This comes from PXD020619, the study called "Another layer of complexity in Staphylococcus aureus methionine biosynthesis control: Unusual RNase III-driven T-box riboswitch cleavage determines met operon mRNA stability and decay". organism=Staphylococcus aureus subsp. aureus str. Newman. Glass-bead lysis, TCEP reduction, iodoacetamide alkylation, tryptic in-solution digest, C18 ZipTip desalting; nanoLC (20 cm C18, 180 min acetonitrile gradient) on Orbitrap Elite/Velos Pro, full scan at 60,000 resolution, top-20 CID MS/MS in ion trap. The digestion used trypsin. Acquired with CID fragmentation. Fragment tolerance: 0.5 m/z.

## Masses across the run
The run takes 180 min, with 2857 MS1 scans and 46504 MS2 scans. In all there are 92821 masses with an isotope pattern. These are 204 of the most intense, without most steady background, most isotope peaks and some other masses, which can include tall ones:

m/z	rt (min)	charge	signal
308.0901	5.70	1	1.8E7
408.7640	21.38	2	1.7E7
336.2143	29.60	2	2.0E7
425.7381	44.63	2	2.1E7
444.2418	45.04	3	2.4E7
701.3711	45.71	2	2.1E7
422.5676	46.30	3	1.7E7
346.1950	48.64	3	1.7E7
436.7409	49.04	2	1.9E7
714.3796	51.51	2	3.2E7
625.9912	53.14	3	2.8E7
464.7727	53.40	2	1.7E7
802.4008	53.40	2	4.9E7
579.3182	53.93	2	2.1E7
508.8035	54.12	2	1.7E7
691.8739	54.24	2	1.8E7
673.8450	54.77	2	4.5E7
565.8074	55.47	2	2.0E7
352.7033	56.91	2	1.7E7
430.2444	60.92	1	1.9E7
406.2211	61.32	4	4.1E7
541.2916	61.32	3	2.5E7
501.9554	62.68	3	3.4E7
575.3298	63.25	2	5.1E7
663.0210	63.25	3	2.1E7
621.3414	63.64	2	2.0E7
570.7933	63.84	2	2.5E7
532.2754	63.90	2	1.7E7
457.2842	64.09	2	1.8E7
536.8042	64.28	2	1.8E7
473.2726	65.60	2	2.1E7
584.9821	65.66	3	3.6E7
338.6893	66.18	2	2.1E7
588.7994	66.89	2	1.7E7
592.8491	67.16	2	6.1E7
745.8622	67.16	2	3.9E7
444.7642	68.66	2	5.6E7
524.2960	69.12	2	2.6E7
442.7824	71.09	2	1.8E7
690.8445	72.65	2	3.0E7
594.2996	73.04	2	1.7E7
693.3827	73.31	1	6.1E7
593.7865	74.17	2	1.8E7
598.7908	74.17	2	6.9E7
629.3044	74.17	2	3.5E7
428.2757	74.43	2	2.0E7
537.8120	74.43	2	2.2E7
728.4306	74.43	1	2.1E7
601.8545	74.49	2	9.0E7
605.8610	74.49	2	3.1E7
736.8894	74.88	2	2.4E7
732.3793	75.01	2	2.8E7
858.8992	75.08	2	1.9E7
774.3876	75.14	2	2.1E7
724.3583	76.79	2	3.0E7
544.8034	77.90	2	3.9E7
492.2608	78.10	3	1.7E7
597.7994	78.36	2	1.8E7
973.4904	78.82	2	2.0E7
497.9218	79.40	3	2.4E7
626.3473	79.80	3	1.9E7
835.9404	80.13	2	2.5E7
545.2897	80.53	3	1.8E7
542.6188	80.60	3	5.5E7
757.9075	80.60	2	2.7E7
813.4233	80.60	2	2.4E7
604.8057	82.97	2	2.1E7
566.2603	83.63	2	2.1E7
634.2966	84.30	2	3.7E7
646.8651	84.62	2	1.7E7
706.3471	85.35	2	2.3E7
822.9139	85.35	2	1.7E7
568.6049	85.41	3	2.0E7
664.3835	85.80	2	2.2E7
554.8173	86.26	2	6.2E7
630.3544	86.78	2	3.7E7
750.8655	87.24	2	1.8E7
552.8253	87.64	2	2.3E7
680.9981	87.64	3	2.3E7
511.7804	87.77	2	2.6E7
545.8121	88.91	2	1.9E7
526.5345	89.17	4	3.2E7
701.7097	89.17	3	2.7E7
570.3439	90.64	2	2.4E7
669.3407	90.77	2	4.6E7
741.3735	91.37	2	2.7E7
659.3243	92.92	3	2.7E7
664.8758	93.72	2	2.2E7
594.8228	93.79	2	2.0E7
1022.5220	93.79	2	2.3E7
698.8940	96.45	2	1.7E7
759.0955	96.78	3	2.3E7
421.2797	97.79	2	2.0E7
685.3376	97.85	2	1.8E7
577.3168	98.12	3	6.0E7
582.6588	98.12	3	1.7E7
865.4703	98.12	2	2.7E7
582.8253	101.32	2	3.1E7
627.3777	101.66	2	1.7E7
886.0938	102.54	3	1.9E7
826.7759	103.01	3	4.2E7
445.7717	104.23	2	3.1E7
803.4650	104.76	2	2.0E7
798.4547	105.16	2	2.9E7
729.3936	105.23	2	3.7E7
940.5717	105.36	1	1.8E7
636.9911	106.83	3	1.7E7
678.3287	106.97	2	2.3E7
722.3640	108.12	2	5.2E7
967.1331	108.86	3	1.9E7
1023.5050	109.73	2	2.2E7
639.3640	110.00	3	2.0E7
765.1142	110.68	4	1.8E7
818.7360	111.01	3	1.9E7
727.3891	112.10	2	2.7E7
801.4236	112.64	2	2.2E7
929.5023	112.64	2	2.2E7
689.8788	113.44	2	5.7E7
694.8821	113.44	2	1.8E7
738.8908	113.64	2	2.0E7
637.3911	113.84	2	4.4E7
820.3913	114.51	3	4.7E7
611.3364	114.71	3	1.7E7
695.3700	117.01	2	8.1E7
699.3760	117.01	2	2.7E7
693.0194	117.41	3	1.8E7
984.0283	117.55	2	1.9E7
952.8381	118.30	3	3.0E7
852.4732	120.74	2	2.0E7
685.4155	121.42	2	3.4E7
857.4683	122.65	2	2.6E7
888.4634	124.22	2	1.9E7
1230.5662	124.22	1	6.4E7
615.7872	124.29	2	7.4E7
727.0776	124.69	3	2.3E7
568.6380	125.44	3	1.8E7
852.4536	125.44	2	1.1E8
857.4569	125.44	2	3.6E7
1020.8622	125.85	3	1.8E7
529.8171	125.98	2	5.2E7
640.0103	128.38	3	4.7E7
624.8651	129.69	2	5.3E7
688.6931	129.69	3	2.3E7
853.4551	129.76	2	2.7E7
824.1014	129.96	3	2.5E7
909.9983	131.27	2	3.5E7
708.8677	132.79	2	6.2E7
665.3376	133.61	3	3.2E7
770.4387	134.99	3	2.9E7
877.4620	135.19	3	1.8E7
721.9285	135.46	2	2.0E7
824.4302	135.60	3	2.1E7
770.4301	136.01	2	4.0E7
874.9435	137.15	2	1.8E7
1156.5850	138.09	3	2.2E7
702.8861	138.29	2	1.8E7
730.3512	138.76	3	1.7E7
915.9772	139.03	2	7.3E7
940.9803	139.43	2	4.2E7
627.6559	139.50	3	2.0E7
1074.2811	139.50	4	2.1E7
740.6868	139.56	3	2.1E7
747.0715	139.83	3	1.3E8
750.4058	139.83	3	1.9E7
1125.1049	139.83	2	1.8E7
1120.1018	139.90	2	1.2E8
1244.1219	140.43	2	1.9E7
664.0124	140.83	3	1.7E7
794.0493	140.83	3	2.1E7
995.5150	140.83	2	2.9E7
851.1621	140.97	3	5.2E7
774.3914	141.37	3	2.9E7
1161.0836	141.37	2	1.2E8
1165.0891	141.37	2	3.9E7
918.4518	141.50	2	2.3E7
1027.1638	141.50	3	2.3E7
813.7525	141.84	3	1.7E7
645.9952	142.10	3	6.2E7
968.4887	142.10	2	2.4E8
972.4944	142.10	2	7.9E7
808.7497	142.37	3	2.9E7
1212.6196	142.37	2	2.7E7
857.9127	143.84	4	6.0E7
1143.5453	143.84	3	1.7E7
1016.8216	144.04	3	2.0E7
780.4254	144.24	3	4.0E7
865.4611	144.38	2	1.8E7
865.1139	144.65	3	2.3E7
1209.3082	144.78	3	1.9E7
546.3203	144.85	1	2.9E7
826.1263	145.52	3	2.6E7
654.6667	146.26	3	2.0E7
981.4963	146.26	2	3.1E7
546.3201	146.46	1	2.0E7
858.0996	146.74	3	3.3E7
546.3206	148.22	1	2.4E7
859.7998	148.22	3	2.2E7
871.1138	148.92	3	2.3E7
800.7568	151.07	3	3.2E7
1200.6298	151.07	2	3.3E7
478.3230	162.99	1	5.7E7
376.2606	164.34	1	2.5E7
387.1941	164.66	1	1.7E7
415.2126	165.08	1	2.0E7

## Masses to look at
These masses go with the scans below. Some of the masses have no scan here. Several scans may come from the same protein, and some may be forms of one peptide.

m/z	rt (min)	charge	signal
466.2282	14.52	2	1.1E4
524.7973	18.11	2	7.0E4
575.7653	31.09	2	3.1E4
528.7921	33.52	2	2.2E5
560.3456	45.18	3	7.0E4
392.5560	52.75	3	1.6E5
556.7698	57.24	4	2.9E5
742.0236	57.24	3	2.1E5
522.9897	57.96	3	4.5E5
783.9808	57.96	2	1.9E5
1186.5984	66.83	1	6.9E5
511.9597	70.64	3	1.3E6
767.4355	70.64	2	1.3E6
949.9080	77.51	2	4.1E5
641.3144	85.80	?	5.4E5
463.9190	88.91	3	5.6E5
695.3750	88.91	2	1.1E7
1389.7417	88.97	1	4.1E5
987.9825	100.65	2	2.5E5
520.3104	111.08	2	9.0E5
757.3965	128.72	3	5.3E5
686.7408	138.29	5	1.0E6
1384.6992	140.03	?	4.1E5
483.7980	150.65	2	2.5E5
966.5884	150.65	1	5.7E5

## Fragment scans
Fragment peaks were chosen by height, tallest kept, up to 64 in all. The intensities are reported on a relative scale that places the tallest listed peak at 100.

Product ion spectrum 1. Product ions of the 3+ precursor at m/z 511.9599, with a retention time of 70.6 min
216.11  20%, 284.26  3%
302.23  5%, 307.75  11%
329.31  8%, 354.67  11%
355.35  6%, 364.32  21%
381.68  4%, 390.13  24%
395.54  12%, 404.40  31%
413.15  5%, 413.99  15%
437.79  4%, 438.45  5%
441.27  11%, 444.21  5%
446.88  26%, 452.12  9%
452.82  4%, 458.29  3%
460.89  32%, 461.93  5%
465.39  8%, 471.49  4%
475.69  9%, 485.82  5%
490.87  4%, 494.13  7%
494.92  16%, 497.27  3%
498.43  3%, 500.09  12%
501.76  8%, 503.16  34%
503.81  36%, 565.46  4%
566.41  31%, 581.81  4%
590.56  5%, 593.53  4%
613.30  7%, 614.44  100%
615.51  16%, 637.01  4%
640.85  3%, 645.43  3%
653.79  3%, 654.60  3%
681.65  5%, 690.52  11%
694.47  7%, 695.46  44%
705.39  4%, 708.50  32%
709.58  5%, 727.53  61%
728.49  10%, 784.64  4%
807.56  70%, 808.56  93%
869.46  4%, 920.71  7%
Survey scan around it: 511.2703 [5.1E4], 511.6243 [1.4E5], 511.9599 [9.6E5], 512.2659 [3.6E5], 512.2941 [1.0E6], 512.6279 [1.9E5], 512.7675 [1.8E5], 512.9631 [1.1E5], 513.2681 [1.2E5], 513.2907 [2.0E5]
Assignments: [(307.75, "y5++"), (354.67, "b7++"), (355.35, "y3"), (364.32, "y6++"), (395.54, "b8-H2O++"), (404.40, "b8++"), (413.99, "y7++"), (452.12, "b9-H2O++"), (460.89, "b9++"), (471.49, "y8++"), (500.09, "y9++"), (501.76, "b10-H2O++ or b10-NH3++"), (590.56, "b11++"), (593.53, "b6"), (614.44, "y5"), (615.51, "y5 iso1"), (708.50, "b7"), (727.53, "y6"), (728.49, "y6 iso1"), (807.56, "b8"), (920.71, "b9")]
ID: K[Label:13C(6)15N(2)]TANIGDVIVC[Carbamidomethyl]TVK[Label:13C(6)15N(2)] - 0.99

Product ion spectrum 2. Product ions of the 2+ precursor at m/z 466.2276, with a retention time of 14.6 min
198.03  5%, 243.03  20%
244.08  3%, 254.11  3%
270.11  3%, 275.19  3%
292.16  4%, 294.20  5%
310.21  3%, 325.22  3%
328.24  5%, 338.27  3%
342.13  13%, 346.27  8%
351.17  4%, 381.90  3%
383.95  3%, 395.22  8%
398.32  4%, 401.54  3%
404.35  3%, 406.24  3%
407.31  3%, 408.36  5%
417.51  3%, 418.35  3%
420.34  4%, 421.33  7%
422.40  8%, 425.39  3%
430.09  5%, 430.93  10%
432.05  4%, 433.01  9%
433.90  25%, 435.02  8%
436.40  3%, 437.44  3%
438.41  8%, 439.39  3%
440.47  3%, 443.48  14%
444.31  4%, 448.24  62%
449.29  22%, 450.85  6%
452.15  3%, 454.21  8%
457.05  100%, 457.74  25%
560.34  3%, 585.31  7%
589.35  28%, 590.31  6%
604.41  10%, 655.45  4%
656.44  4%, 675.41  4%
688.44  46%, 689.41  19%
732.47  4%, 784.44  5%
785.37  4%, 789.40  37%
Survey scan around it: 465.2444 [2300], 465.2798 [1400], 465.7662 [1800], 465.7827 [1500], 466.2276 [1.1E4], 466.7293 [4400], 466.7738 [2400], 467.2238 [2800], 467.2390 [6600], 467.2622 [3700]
Assignments: [(243.03, "b2"), (325.22, "b3-NH3"), (342.13, "b3")]
ID: QNVDAQEK - 0.95

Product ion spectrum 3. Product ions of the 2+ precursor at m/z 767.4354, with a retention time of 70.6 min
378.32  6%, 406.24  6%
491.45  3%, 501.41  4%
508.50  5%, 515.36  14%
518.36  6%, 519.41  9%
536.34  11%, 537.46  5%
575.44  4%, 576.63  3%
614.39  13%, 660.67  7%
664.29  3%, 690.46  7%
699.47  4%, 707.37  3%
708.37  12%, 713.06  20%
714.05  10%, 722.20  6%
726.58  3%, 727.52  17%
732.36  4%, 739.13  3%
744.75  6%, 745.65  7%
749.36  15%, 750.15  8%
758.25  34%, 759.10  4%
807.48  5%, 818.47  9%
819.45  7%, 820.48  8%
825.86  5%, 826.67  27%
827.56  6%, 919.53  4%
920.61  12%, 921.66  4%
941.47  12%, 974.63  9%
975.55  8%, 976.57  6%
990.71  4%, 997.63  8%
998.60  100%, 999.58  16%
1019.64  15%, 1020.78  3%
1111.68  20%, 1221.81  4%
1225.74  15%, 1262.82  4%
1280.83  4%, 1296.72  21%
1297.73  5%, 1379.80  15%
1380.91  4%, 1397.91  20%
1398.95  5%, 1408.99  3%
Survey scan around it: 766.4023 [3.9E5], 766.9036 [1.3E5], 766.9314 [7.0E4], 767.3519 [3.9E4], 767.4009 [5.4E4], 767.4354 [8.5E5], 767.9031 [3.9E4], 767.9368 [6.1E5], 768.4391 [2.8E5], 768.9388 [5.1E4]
Same neutral mass as scan 1, at another charge and at about the same time. Shared peaks include scan 1's b7, b8, b9, y5 and y6.
Assignments: [(406.24, "b4-NH3"), (508.50, "a5"), (515.36, "y4"), (518.36, "b5-H2O"), (519.41, "b5-NH3"), (536.34, "b5"), (537.46, "b5 iso1"), (575.44, "b6-H2O"), (614.39, "y5"), (699.47, "y13++"), (708.37, "b7"), (727.52, "y6"), (758.25, "precursor-H2O++"), (807.48, "b8"), (826.67, "y7"), (827.56, "y7 iso1"), (920.61, "b9"), (921.66, "b9 iso1"), (941.47, "y8"), (998.60, "y9"), (999.58, "y9 iso1"), (1019.64, "b10"), (1020.78, "b10 iso1"), (1111.68, "y10"), (1225.74, "y11"), (1262.82, "b12-H2O"), (1280.83, "b12"), (1296.72, "y12"), (1297.73, "y12 iso1"), (1379.80, "b13"), (1380.91, "b13 iso1"), (1397.91, "y13"), (1398.95, "y13 iso1")]
ID: K[Label:13C(6)15N(2)]TANIGDVIVC[Carbamidomethyl]TVK[Label:13C(6)15N(2)] - 0.99

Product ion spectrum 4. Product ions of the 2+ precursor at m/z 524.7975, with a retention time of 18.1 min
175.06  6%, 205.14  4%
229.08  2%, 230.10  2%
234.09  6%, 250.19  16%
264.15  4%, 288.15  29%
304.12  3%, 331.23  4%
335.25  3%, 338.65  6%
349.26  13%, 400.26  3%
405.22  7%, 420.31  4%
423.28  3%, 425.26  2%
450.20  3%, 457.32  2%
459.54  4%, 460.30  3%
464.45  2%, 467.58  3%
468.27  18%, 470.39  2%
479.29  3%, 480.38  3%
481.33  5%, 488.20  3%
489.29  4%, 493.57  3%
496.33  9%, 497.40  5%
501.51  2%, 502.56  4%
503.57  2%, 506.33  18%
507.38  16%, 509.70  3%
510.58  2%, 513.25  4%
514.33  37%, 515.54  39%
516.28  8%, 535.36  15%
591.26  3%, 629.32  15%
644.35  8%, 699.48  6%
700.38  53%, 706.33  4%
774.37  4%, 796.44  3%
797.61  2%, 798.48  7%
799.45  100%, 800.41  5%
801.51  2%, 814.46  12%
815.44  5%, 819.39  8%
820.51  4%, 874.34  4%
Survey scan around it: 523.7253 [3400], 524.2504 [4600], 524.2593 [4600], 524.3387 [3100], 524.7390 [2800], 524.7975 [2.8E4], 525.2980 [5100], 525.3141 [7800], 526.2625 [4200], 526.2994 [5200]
Assignments: [(250.19, "b2"), (331.23, "b3-H2O"), (349.26, "b3"), (400.26, "y4"), (420.31, "b4"), (468.27, "y9++"), (496.33, "y5-H2O"), (514.33, "y5"), (515.54, "precursor-H2O++"), (535.36, "b5"), (629.32, "y6"), (700.38, "y7"), (799.45, "y8"), (800.41, "y8 iso1")]
ID: LK[Label:13C(6)15N(2)]VADNSGAR[Label:13C(6)15N(4)] - 0.99

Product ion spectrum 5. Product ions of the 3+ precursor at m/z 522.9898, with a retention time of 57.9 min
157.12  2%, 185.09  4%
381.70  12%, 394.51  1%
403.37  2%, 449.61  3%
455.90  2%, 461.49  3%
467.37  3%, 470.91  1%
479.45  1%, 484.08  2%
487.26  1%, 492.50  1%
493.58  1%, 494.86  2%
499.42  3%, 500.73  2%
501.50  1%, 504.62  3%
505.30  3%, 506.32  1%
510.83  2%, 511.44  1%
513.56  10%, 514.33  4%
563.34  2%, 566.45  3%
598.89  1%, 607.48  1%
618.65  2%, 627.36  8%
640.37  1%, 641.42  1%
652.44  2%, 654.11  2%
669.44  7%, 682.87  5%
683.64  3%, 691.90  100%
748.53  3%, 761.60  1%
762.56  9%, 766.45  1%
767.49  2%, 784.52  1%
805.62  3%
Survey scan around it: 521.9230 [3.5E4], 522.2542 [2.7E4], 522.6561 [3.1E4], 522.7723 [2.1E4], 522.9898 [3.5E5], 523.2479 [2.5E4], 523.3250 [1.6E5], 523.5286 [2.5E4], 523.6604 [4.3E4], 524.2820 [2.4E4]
Assignments: [(157.12, "a2"), (185.09, "b2"), (381.70, "y7++"), (467.37, "y4"), (563.34, "y10++"), (566.45, "y5"), (627.36, "y11++"), (652.44, "b6-NH3"), (669.44, "b6"), (691.90, "y12++"), (748.53, "y13++"), (762.56, "y7"), (805.62, "b7")]
ID: ALEQNLK[Label:13C(6)15N(2)]PVVVVNK[Label:13C(6)15N(2)] - 0.99

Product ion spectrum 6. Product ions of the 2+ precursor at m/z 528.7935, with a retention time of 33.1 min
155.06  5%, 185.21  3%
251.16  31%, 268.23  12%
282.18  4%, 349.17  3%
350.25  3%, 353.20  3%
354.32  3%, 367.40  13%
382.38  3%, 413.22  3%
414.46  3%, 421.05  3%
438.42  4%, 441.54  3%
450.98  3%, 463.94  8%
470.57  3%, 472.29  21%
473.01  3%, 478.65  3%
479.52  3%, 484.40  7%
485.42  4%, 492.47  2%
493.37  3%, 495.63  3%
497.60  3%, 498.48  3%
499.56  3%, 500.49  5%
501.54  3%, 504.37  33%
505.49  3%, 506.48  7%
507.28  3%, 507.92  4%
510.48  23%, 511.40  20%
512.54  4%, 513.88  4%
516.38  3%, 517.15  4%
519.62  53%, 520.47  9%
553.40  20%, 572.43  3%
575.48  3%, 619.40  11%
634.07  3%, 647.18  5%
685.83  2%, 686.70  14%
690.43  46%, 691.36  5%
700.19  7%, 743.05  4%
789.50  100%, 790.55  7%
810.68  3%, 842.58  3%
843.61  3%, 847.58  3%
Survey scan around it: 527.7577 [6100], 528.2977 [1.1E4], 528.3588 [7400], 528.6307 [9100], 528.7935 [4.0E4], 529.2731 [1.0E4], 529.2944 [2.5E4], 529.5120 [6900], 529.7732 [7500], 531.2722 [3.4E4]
Assignments: [(268.23, "b2"), (367.40, "b3"), (438.42, "b4"), (504.37, "y5"), (505.49, "y5 iso1"), (519.62, "precursor-H2O++"), (553.40, "b5"), (619.40, "y6"), (690.43, "y7"), (691.36, "y7 iso1"), (789.50, "y8"), (790.55, "y8 iso1")]
ID: [Delta:H(2)C(2)]-LKVADNSGAR - 0.40; other - 0.60

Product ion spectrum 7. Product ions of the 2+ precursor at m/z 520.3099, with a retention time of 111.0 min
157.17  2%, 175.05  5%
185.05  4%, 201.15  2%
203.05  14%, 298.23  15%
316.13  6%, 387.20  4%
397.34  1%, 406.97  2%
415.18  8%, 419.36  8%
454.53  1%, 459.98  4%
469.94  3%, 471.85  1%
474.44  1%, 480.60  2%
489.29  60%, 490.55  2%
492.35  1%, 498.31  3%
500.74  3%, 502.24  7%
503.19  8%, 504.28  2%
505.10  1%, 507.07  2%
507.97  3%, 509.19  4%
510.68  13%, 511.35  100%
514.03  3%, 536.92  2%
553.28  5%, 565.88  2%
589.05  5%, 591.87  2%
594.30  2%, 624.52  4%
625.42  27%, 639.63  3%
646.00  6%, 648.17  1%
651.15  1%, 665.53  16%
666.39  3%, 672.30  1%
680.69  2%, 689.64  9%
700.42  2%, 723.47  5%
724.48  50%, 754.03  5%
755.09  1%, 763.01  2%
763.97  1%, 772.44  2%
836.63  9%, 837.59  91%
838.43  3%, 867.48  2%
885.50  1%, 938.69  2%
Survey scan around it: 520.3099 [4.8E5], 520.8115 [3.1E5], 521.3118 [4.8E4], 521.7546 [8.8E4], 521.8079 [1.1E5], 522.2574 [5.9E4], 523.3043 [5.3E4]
Assignments: [(175.05, "a2"), (185.05, "b2-H2O"), (203.05, "b2"), (298.23, "b3-H2O"), (316.13, "b3"), (415.18, "b4"), (419.36, "y7++"), (469.94, "y8++"), (511.35, "precursor-H2O++"), (625.42, "y5"), (724.48, "y6"), (772.44, "b7"), (837.59, "y7"), (838.43, "y7 iso1"), (867.48, "b8-H2O"), (938.69, "y8")]
ID: TTLVDELLK[Label:13C(6)15N(2)] - 0.99

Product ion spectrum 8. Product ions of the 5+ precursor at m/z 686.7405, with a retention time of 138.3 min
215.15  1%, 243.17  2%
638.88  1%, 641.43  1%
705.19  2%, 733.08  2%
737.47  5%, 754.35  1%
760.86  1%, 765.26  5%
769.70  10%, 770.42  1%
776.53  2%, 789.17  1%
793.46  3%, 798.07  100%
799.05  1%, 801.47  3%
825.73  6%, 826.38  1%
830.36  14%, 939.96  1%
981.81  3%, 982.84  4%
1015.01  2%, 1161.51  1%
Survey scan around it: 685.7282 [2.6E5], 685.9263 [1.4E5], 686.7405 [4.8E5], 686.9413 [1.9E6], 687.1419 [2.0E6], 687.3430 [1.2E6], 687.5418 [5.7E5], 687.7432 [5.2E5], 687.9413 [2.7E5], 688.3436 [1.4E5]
Assignments: [(243.17, "b2"), (737.47, "y6-NH3")]
ID: LELEEANDKLANINDKLDDMYDLIEHEVK - 0.60; other - 0.40

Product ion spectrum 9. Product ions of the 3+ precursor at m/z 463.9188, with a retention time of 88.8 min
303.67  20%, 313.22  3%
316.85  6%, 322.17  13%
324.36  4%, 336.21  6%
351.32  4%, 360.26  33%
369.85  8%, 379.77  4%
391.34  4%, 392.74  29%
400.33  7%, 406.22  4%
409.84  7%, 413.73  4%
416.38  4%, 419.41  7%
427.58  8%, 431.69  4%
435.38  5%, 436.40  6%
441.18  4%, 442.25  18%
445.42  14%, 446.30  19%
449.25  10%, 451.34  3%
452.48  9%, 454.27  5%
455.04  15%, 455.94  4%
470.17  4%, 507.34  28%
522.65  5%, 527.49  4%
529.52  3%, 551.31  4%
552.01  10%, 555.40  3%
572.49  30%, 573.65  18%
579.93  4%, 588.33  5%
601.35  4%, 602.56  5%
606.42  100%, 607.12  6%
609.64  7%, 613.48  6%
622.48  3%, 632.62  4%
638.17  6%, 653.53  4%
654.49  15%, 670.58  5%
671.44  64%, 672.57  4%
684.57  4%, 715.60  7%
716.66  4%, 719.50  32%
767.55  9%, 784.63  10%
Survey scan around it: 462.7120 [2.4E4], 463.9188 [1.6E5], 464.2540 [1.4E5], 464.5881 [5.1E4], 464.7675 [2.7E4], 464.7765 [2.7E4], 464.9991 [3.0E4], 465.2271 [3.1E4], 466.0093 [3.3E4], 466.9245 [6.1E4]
Assignments: [(303.67, "y5++"), (360.26, "y6++"), (392.74, "b8++"), (400.33, "b4"), (409.84, "y7++"), (442.25, "b9++"), (507.34, "y4"), (572.49, "b6"), (606.42, "y5"), (671.44, "b7"), (672.57, "b7 iso1"), (719.50, "y6"), (784.63, "b8")]
ID: TANIGDVIVC[Carbamidomethyl]TVK - 0.99

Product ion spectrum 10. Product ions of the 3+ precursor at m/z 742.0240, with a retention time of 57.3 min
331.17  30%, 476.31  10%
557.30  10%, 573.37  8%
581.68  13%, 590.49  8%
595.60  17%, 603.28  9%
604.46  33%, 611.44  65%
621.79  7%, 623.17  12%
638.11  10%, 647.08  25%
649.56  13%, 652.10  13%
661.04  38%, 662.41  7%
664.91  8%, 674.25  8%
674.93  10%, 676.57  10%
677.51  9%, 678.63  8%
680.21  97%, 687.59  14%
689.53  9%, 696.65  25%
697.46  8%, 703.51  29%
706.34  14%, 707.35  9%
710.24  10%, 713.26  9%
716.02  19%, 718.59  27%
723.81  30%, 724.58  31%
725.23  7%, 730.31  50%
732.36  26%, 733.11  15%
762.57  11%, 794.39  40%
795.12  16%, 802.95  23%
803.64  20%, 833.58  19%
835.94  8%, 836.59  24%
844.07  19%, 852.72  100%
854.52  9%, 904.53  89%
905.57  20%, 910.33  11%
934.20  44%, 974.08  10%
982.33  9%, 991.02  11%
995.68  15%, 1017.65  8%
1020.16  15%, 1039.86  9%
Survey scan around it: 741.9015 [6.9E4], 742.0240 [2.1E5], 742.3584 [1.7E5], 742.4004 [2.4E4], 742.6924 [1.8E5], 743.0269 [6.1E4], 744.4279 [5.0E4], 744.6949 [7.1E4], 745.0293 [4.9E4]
Assignments: [(603.28, "b6-NH3"), (604.46, "b11++"), (661.04, "b12++"), (680.21, "y18+++"), (696.65, "b13++"), (703.51, "y12++"), (762.57, "y6"), (802.95, "y14++"), (833.58, "y7"), (836.59, "b16-H2O++"), (852.72, "y15++"), (904.53, "y8"), (905.57, "y8 iso1"), (910.33, "b17++"), (934.20, "y16++"), (974.08, "b18++"), (991.02, "y17++"), (1017.65, "y9"), (1039.86, "b19++")]
ID: ADGNYVQAHNHIAALNEQMK - 0.99

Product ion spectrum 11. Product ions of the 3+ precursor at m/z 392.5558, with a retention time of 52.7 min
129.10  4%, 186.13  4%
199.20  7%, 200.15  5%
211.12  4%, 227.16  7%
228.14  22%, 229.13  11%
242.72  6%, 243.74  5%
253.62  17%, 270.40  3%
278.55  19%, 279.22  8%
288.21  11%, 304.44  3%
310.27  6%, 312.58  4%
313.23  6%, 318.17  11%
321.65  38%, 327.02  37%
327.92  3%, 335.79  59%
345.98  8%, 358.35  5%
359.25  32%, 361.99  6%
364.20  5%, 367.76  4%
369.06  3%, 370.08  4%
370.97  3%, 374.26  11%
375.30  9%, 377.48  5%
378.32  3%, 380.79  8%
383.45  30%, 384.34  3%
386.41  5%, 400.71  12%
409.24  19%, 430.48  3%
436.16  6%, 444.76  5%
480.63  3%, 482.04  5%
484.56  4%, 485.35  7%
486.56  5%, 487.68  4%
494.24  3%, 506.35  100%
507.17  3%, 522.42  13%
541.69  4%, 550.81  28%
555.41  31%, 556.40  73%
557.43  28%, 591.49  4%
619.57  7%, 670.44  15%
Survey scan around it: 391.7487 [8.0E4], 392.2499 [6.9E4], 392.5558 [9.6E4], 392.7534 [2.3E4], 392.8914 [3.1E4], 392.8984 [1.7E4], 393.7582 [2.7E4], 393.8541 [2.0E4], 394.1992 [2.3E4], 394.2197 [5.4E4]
Assignments: [(186.13, "b2"), (253.62, "y4++"), (279.22, "b5++"), (288.21, "y2"), (310.27, "y5++"), (335.79, "b6++"), (359.25, "y3"), (400.71, "b7-NH3++ or b7-H2O++"), (409.24, "b7++"), (444.76, "b8++"), (506.35, "y4"), (507.17, "y4 iso1"), (550.81, "y9-H2O++"), (670.44, "b6")]
ID: GKQNELFAIR - 0.99

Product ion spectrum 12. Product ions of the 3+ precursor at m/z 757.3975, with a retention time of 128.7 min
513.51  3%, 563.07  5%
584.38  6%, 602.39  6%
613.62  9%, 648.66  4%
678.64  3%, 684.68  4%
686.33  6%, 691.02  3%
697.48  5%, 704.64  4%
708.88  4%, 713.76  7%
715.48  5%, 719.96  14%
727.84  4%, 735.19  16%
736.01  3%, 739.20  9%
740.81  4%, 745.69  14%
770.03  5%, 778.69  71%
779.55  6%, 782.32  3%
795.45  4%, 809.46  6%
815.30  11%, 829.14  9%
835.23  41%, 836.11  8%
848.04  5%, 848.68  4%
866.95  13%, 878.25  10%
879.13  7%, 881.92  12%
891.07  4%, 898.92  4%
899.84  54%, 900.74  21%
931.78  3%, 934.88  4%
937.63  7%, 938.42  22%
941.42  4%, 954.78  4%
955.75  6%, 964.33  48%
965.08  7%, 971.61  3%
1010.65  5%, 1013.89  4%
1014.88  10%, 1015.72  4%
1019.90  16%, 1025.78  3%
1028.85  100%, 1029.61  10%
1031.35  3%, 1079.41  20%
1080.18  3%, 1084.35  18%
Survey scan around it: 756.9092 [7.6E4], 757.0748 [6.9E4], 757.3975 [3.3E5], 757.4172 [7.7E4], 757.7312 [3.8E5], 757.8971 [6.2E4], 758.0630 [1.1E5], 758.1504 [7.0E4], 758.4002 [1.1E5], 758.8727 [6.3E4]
Assignments: [(602.39, "b5"), (613.62, "y11++"), (715.48, "b6"), (719.96, "y19+++"), (735.19, "y13++"), (778.69, "y14++"), (835.23, "y15++"), (899.84, "y16++"), (964.33, "y17++"), (1028.85, "y18++"), (1079.41, "y19++")]
ID: LTEEEISNETVAHLTEIITK - 0.99

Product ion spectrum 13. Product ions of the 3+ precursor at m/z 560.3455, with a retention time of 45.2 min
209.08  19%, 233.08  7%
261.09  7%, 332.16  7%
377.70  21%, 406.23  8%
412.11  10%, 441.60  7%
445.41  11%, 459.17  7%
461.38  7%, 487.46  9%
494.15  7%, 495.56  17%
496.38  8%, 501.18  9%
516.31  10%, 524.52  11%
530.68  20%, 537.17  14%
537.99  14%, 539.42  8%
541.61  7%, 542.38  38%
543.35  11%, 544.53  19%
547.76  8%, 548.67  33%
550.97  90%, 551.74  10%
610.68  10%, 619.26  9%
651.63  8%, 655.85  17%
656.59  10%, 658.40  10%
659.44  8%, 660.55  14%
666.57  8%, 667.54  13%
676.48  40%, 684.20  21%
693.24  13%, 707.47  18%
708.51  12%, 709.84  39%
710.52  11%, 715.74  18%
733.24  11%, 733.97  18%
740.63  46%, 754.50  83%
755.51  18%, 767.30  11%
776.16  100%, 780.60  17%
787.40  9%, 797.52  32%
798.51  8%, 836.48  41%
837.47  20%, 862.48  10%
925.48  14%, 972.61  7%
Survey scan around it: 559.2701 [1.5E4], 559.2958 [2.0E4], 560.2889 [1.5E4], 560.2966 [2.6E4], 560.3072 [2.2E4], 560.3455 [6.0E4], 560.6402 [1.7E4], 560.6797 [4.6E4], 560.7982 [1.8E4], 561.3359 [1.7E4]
Assignments: [(261.09, "y2"), (377.70, "y7++"), (459.17, "y4"), (494.15, "y13+++"), (619.26, "y11++"), (651.63, "b12-H2O++"), (660.55, "b12++"), (684.20, "b6 or y12++"), (709.84, "b13++"), (740.63, "y13++"), (754.50, "y7"), (755.51, "y7 iso1"), (776.16, "y14++"), (797.52, "b7"), (798.51, "b7 iso1"), (925.48, "b8")]
ID: KALEQNLKPVVVVNK - 0.99

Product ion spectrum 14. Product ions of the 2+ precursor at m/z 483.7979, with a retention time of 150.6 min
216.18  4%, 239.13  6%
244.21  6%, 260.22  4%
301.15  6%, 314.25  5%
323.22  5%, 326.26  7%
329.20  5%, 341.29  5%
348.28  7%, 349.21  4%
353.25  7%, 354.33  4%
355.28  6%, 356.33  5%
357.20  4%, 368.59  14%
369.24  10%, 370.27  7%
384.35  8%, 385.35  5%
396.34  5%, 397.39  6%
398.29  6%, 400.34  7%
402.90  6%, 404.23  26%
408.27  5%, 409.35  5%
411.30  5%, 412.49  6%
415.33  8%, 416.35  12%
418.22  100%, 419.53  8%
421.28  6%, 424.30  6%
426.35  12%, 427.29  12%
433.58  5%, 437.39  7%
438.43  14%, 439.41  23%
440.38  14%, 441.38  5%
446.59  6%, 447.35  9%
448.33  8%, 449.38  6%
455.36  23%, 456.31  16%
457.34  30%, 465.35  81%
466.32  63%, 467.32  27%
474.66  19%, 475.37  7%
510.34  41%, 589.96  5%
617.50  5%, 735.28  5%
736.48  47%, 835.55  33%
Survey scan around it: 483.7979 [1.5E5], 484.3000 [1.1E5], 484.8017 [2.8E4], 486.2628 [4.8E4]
Assignments: [(326.26, "b3"), (411.30, "a4"), (421.28, "b4-H2O"), (439.41, "b4"), (457.34, "y4"), (474.66, "precursor-H2O++"), (510.34, "b5"), (736.48, "b7"), (835.55, "b8")]
ID: [Delta:H(2)C(2)]-IVSLAPEVL - 0.85; other - 0.15

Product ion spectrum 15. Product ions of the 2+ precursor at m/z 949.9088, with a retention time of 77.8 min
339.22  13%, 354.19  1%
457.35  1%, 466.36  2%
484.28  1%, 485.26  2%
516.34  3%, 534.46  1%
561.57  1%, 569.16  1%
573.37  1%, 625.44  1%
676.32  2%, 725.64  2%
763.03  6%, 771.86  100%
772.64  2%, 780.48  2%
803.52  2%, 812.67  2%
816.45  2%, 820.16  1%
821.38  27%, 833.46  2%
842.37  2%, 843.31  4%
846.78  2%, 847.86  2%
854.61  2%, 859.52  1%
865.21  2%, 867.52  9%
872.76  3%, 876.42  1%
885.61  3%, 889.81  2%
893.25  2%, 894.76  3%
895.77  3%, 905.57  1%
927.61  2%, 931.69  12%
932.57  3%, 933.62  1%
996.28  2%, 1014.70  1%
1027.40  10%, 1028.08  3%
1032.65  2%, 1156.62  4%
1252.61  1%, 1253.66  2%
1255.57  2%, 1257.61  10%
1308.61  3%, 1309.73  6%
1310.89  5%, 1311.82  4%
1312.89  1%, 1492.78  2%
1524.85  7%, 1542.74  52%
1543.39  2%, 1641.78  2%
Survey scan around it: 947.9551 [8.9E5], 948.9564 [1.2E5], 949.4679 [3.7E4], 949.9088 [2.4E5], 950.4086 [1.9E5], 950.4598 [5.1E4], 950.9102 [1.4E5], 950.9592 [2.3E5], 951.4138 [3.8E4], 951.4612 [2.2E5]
Assignments: [(339.22, "b3-H2O"), (763.03, "y13-H2O++"), (771.86, "y13++"), (821.38, "y14++"), (854.61, "b8-H2O"), (867.52, "y7"), (1027.40, "y8"), (1032.65, "b9"), (1156.62, "y9"), (1257.61, "y10"), (1524.85, "y13-H2O"), (1542.74, "y13"), (1641.78, "y14")]
ID: [Carbamidomethyl]-ISVPGMTEC[Carbamidomethyl]PNC[Carbamidomethyl]GEYK - 0.30; other - 0.70

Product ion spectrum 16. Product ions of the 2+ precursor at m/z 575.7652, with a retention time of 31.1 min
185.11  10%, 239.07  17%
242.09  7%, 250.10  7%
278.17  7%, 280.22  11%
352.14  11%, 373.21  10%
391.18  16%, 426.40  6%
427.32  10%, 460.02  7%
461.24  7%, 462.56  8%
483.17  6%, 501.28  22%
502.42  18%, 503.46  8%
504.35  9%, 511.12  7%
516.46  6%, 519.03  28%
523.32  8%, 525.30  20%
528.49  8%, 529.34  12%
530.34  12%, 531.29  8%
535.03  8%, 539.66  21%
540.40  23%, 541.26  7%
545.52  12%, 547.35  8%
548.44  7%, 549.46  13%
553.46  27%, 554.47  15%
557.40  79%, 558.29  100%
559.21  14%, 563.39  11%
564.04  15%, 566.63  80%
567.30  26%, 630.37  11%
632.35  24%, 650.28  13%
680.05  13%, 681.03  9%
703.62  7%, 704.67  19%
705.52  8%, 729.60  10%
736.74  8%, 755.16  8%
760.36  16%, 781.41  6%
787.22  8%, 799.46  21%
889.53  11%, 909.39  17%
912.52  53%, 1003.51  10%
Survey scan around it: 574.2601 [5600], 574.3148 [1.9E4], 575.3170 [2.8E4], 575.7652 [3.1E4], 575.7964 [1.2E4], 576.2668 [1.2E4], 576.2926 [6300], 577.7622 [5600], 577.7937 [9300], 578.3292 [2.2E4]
Assignments: [(391.18, "y3"), (483.17, "b4-H2O"), (501.28, "b4"), (566.63, "precursor-H2O++"), (632.35, "b5"), (650.28, "y5"), (760.36, "b6"), (781.41, "y6"), (889.53, "b7"), (909.39, "y7"), (1003.51, "b8")]
ID: IKQMMQENE - 0.99

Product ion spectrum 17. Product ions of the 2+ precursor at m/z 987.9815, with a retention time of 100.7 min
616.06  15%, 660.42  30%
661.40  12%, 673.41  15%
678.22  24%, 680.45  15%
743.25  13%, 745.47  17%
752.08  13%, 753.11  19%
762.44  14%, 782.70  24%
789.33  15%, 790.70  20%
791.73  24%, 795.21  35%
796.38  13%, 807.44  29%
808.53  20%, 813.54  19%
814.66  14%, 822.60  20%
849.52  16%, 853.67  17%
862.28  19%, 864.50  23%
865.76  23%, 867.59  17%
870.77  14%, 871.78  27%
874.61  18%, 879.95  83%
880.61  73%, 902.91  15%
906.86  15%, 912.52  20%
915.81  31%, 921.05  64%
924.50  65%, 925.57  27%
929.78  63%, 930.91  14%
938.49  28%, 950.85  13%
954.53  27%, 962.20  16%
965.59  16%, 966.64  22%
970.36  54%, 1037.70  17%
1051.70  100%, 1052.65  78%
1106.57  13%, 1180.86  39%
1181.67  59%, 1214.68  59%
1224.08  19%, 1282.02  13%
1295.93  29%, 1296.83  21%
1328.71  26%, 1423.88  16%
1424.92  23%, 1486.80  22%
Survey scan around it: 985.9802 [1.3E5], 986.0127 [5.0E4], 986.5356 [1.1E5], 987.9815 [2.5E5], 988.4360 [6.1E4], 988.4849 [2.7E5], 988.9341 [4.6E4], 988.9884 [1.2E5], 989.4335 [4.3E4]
Assignments: [(680.45, "y6"), (795.21, "y7"), (796.38, "y7 iso1"), (849.52, "b8-H2O"), (853.67, "y15++"), (867.59, "b8"), (879.95, "b16++"), (924.50, "y8"), (925.57, "y8 iso1"), (929.78, "b17++ or y17-H2O++"), (938.49, "b9"), (1037.70, "y9"), (1051.70, "b10"), (1052.65, "b10 iso1"), (1180.86, "b11"), (1295.93, "b12"), (1296.83, "b12 iso1"), (1423.88, "b13")]
ID: VAVSQMK[Label:13C(6)15N(2)]DAIEDQGYDVV - 0.99

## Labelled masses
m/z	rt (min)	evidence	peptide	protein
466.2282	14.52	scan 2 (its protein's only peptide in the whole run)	QNVDAQEK	DUF536 domain-containing protein (A0A6G4N6Z3) (rests on one peptide)
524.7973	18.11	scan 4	LK[Label:13C(6)15N(2)]VADNSGAR[Label:13C(6)15N(4)]	rplN
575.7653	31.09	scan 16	IKQMMQENE	bipA
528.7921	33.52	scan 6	[Delta:H(2)C(2)]-LKVADNSGAR (only a guess)	rplN, if the peptide is right
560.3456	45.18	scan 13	KALEQNLKPVVVVNK	bipA
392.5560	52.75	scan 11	GKQNELFAIR	Uncharacterized protein (A0A0H3KA49)
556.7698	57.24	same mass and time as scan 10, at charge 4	ADGNYVQAHNHIAALNEQMK	ezrA
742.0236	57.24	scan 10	ADGNYVQAHNHIAALNEQMK	ezrA
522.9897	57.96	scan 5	ALEQNLK[Label:13C(6)15N(2)]PVVVVNK[Label:13C(6)15N(2)]	bipA
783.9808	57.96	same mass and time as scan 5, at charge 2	ALEQNLK[Label:13C(6)15N(2)]PVVVVNK[Label:13C(6)15N(2)]	bipA
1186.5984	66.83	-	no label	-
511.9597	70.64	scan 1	K[Label:13C(6)15N(2)]TANIGDVIVC[Carbamidomethyl]TVK[Label:13C(6)15N(2)]	rplN
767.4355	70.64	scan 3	K[Label:13C(6)15N(2)]TANIGDVIVC[Carbamidomethyl]TVK[Label:13C(6)15N(2)]	rplN
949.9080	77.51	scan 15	[Carbamidomethyl]-ISVPGMTEC[Carbamidomethyl]PNC[Carbamidomethyl]GEYK (only a guess)	rpmF, if the peptide is right
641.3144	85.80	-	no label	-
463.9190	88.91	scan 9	TANIGDVIVC[Carbamidomethyl]TVK	rplN
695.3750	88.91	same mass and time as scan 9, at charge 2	TANIGDVIVC[Carbamidomethyl]TVK	rplN
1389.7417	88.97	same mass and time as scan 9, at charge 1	TANIGDVIVC[Carbamidomethyl]TVK	rplN
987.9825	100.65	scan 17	VAVSQMK[Label:13C(6)15N(2)]DAIEDQGYDVV	copZ
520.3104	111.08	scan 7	TTLVDELLK[Label:13C(6)15N(2)]	bipA
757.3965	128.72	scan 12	LTEEEISNETVAHLTEIITK	Uncharacterized protein (A0A0H3KA49)
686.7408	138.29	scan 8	LELEEANDKLANINDKLDDMYDLIEHEVK (uncertain)	ezrA, if the peptide is right
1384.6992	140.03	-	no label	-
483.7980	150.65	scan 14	[Delta:H(2)C(2)]-IVSLAPEVL	rplN
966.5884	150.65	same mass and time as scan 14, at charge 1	[Delta:H(2)C(2)]-IVSLAPEVL	rplN

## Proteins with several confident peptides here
- Scans 1, 3, 4, 9 and 14: 4 peptides of Large ribosomal subunit protein uL14 (rplN, A6QJ82). These scans cover residues 8-17, 31-44 and 114-122 of its 122 residues. Scan 6 may belong here too.
- Scans 5, 7, 13 and 16: 4 peptides of Large ribosomal subunit assembly factor BipA (bipA, A0A0H3KC48). These scans cover residues 22-30, 118-132 and 607-615 of its 615 residues.
- Scans 11 and 12: 2 peptides of Uncharacterized protein (NWMN_0141, A0A0H3KA49). These scans cover residues 8-17 and 64-83 of its 307 residues.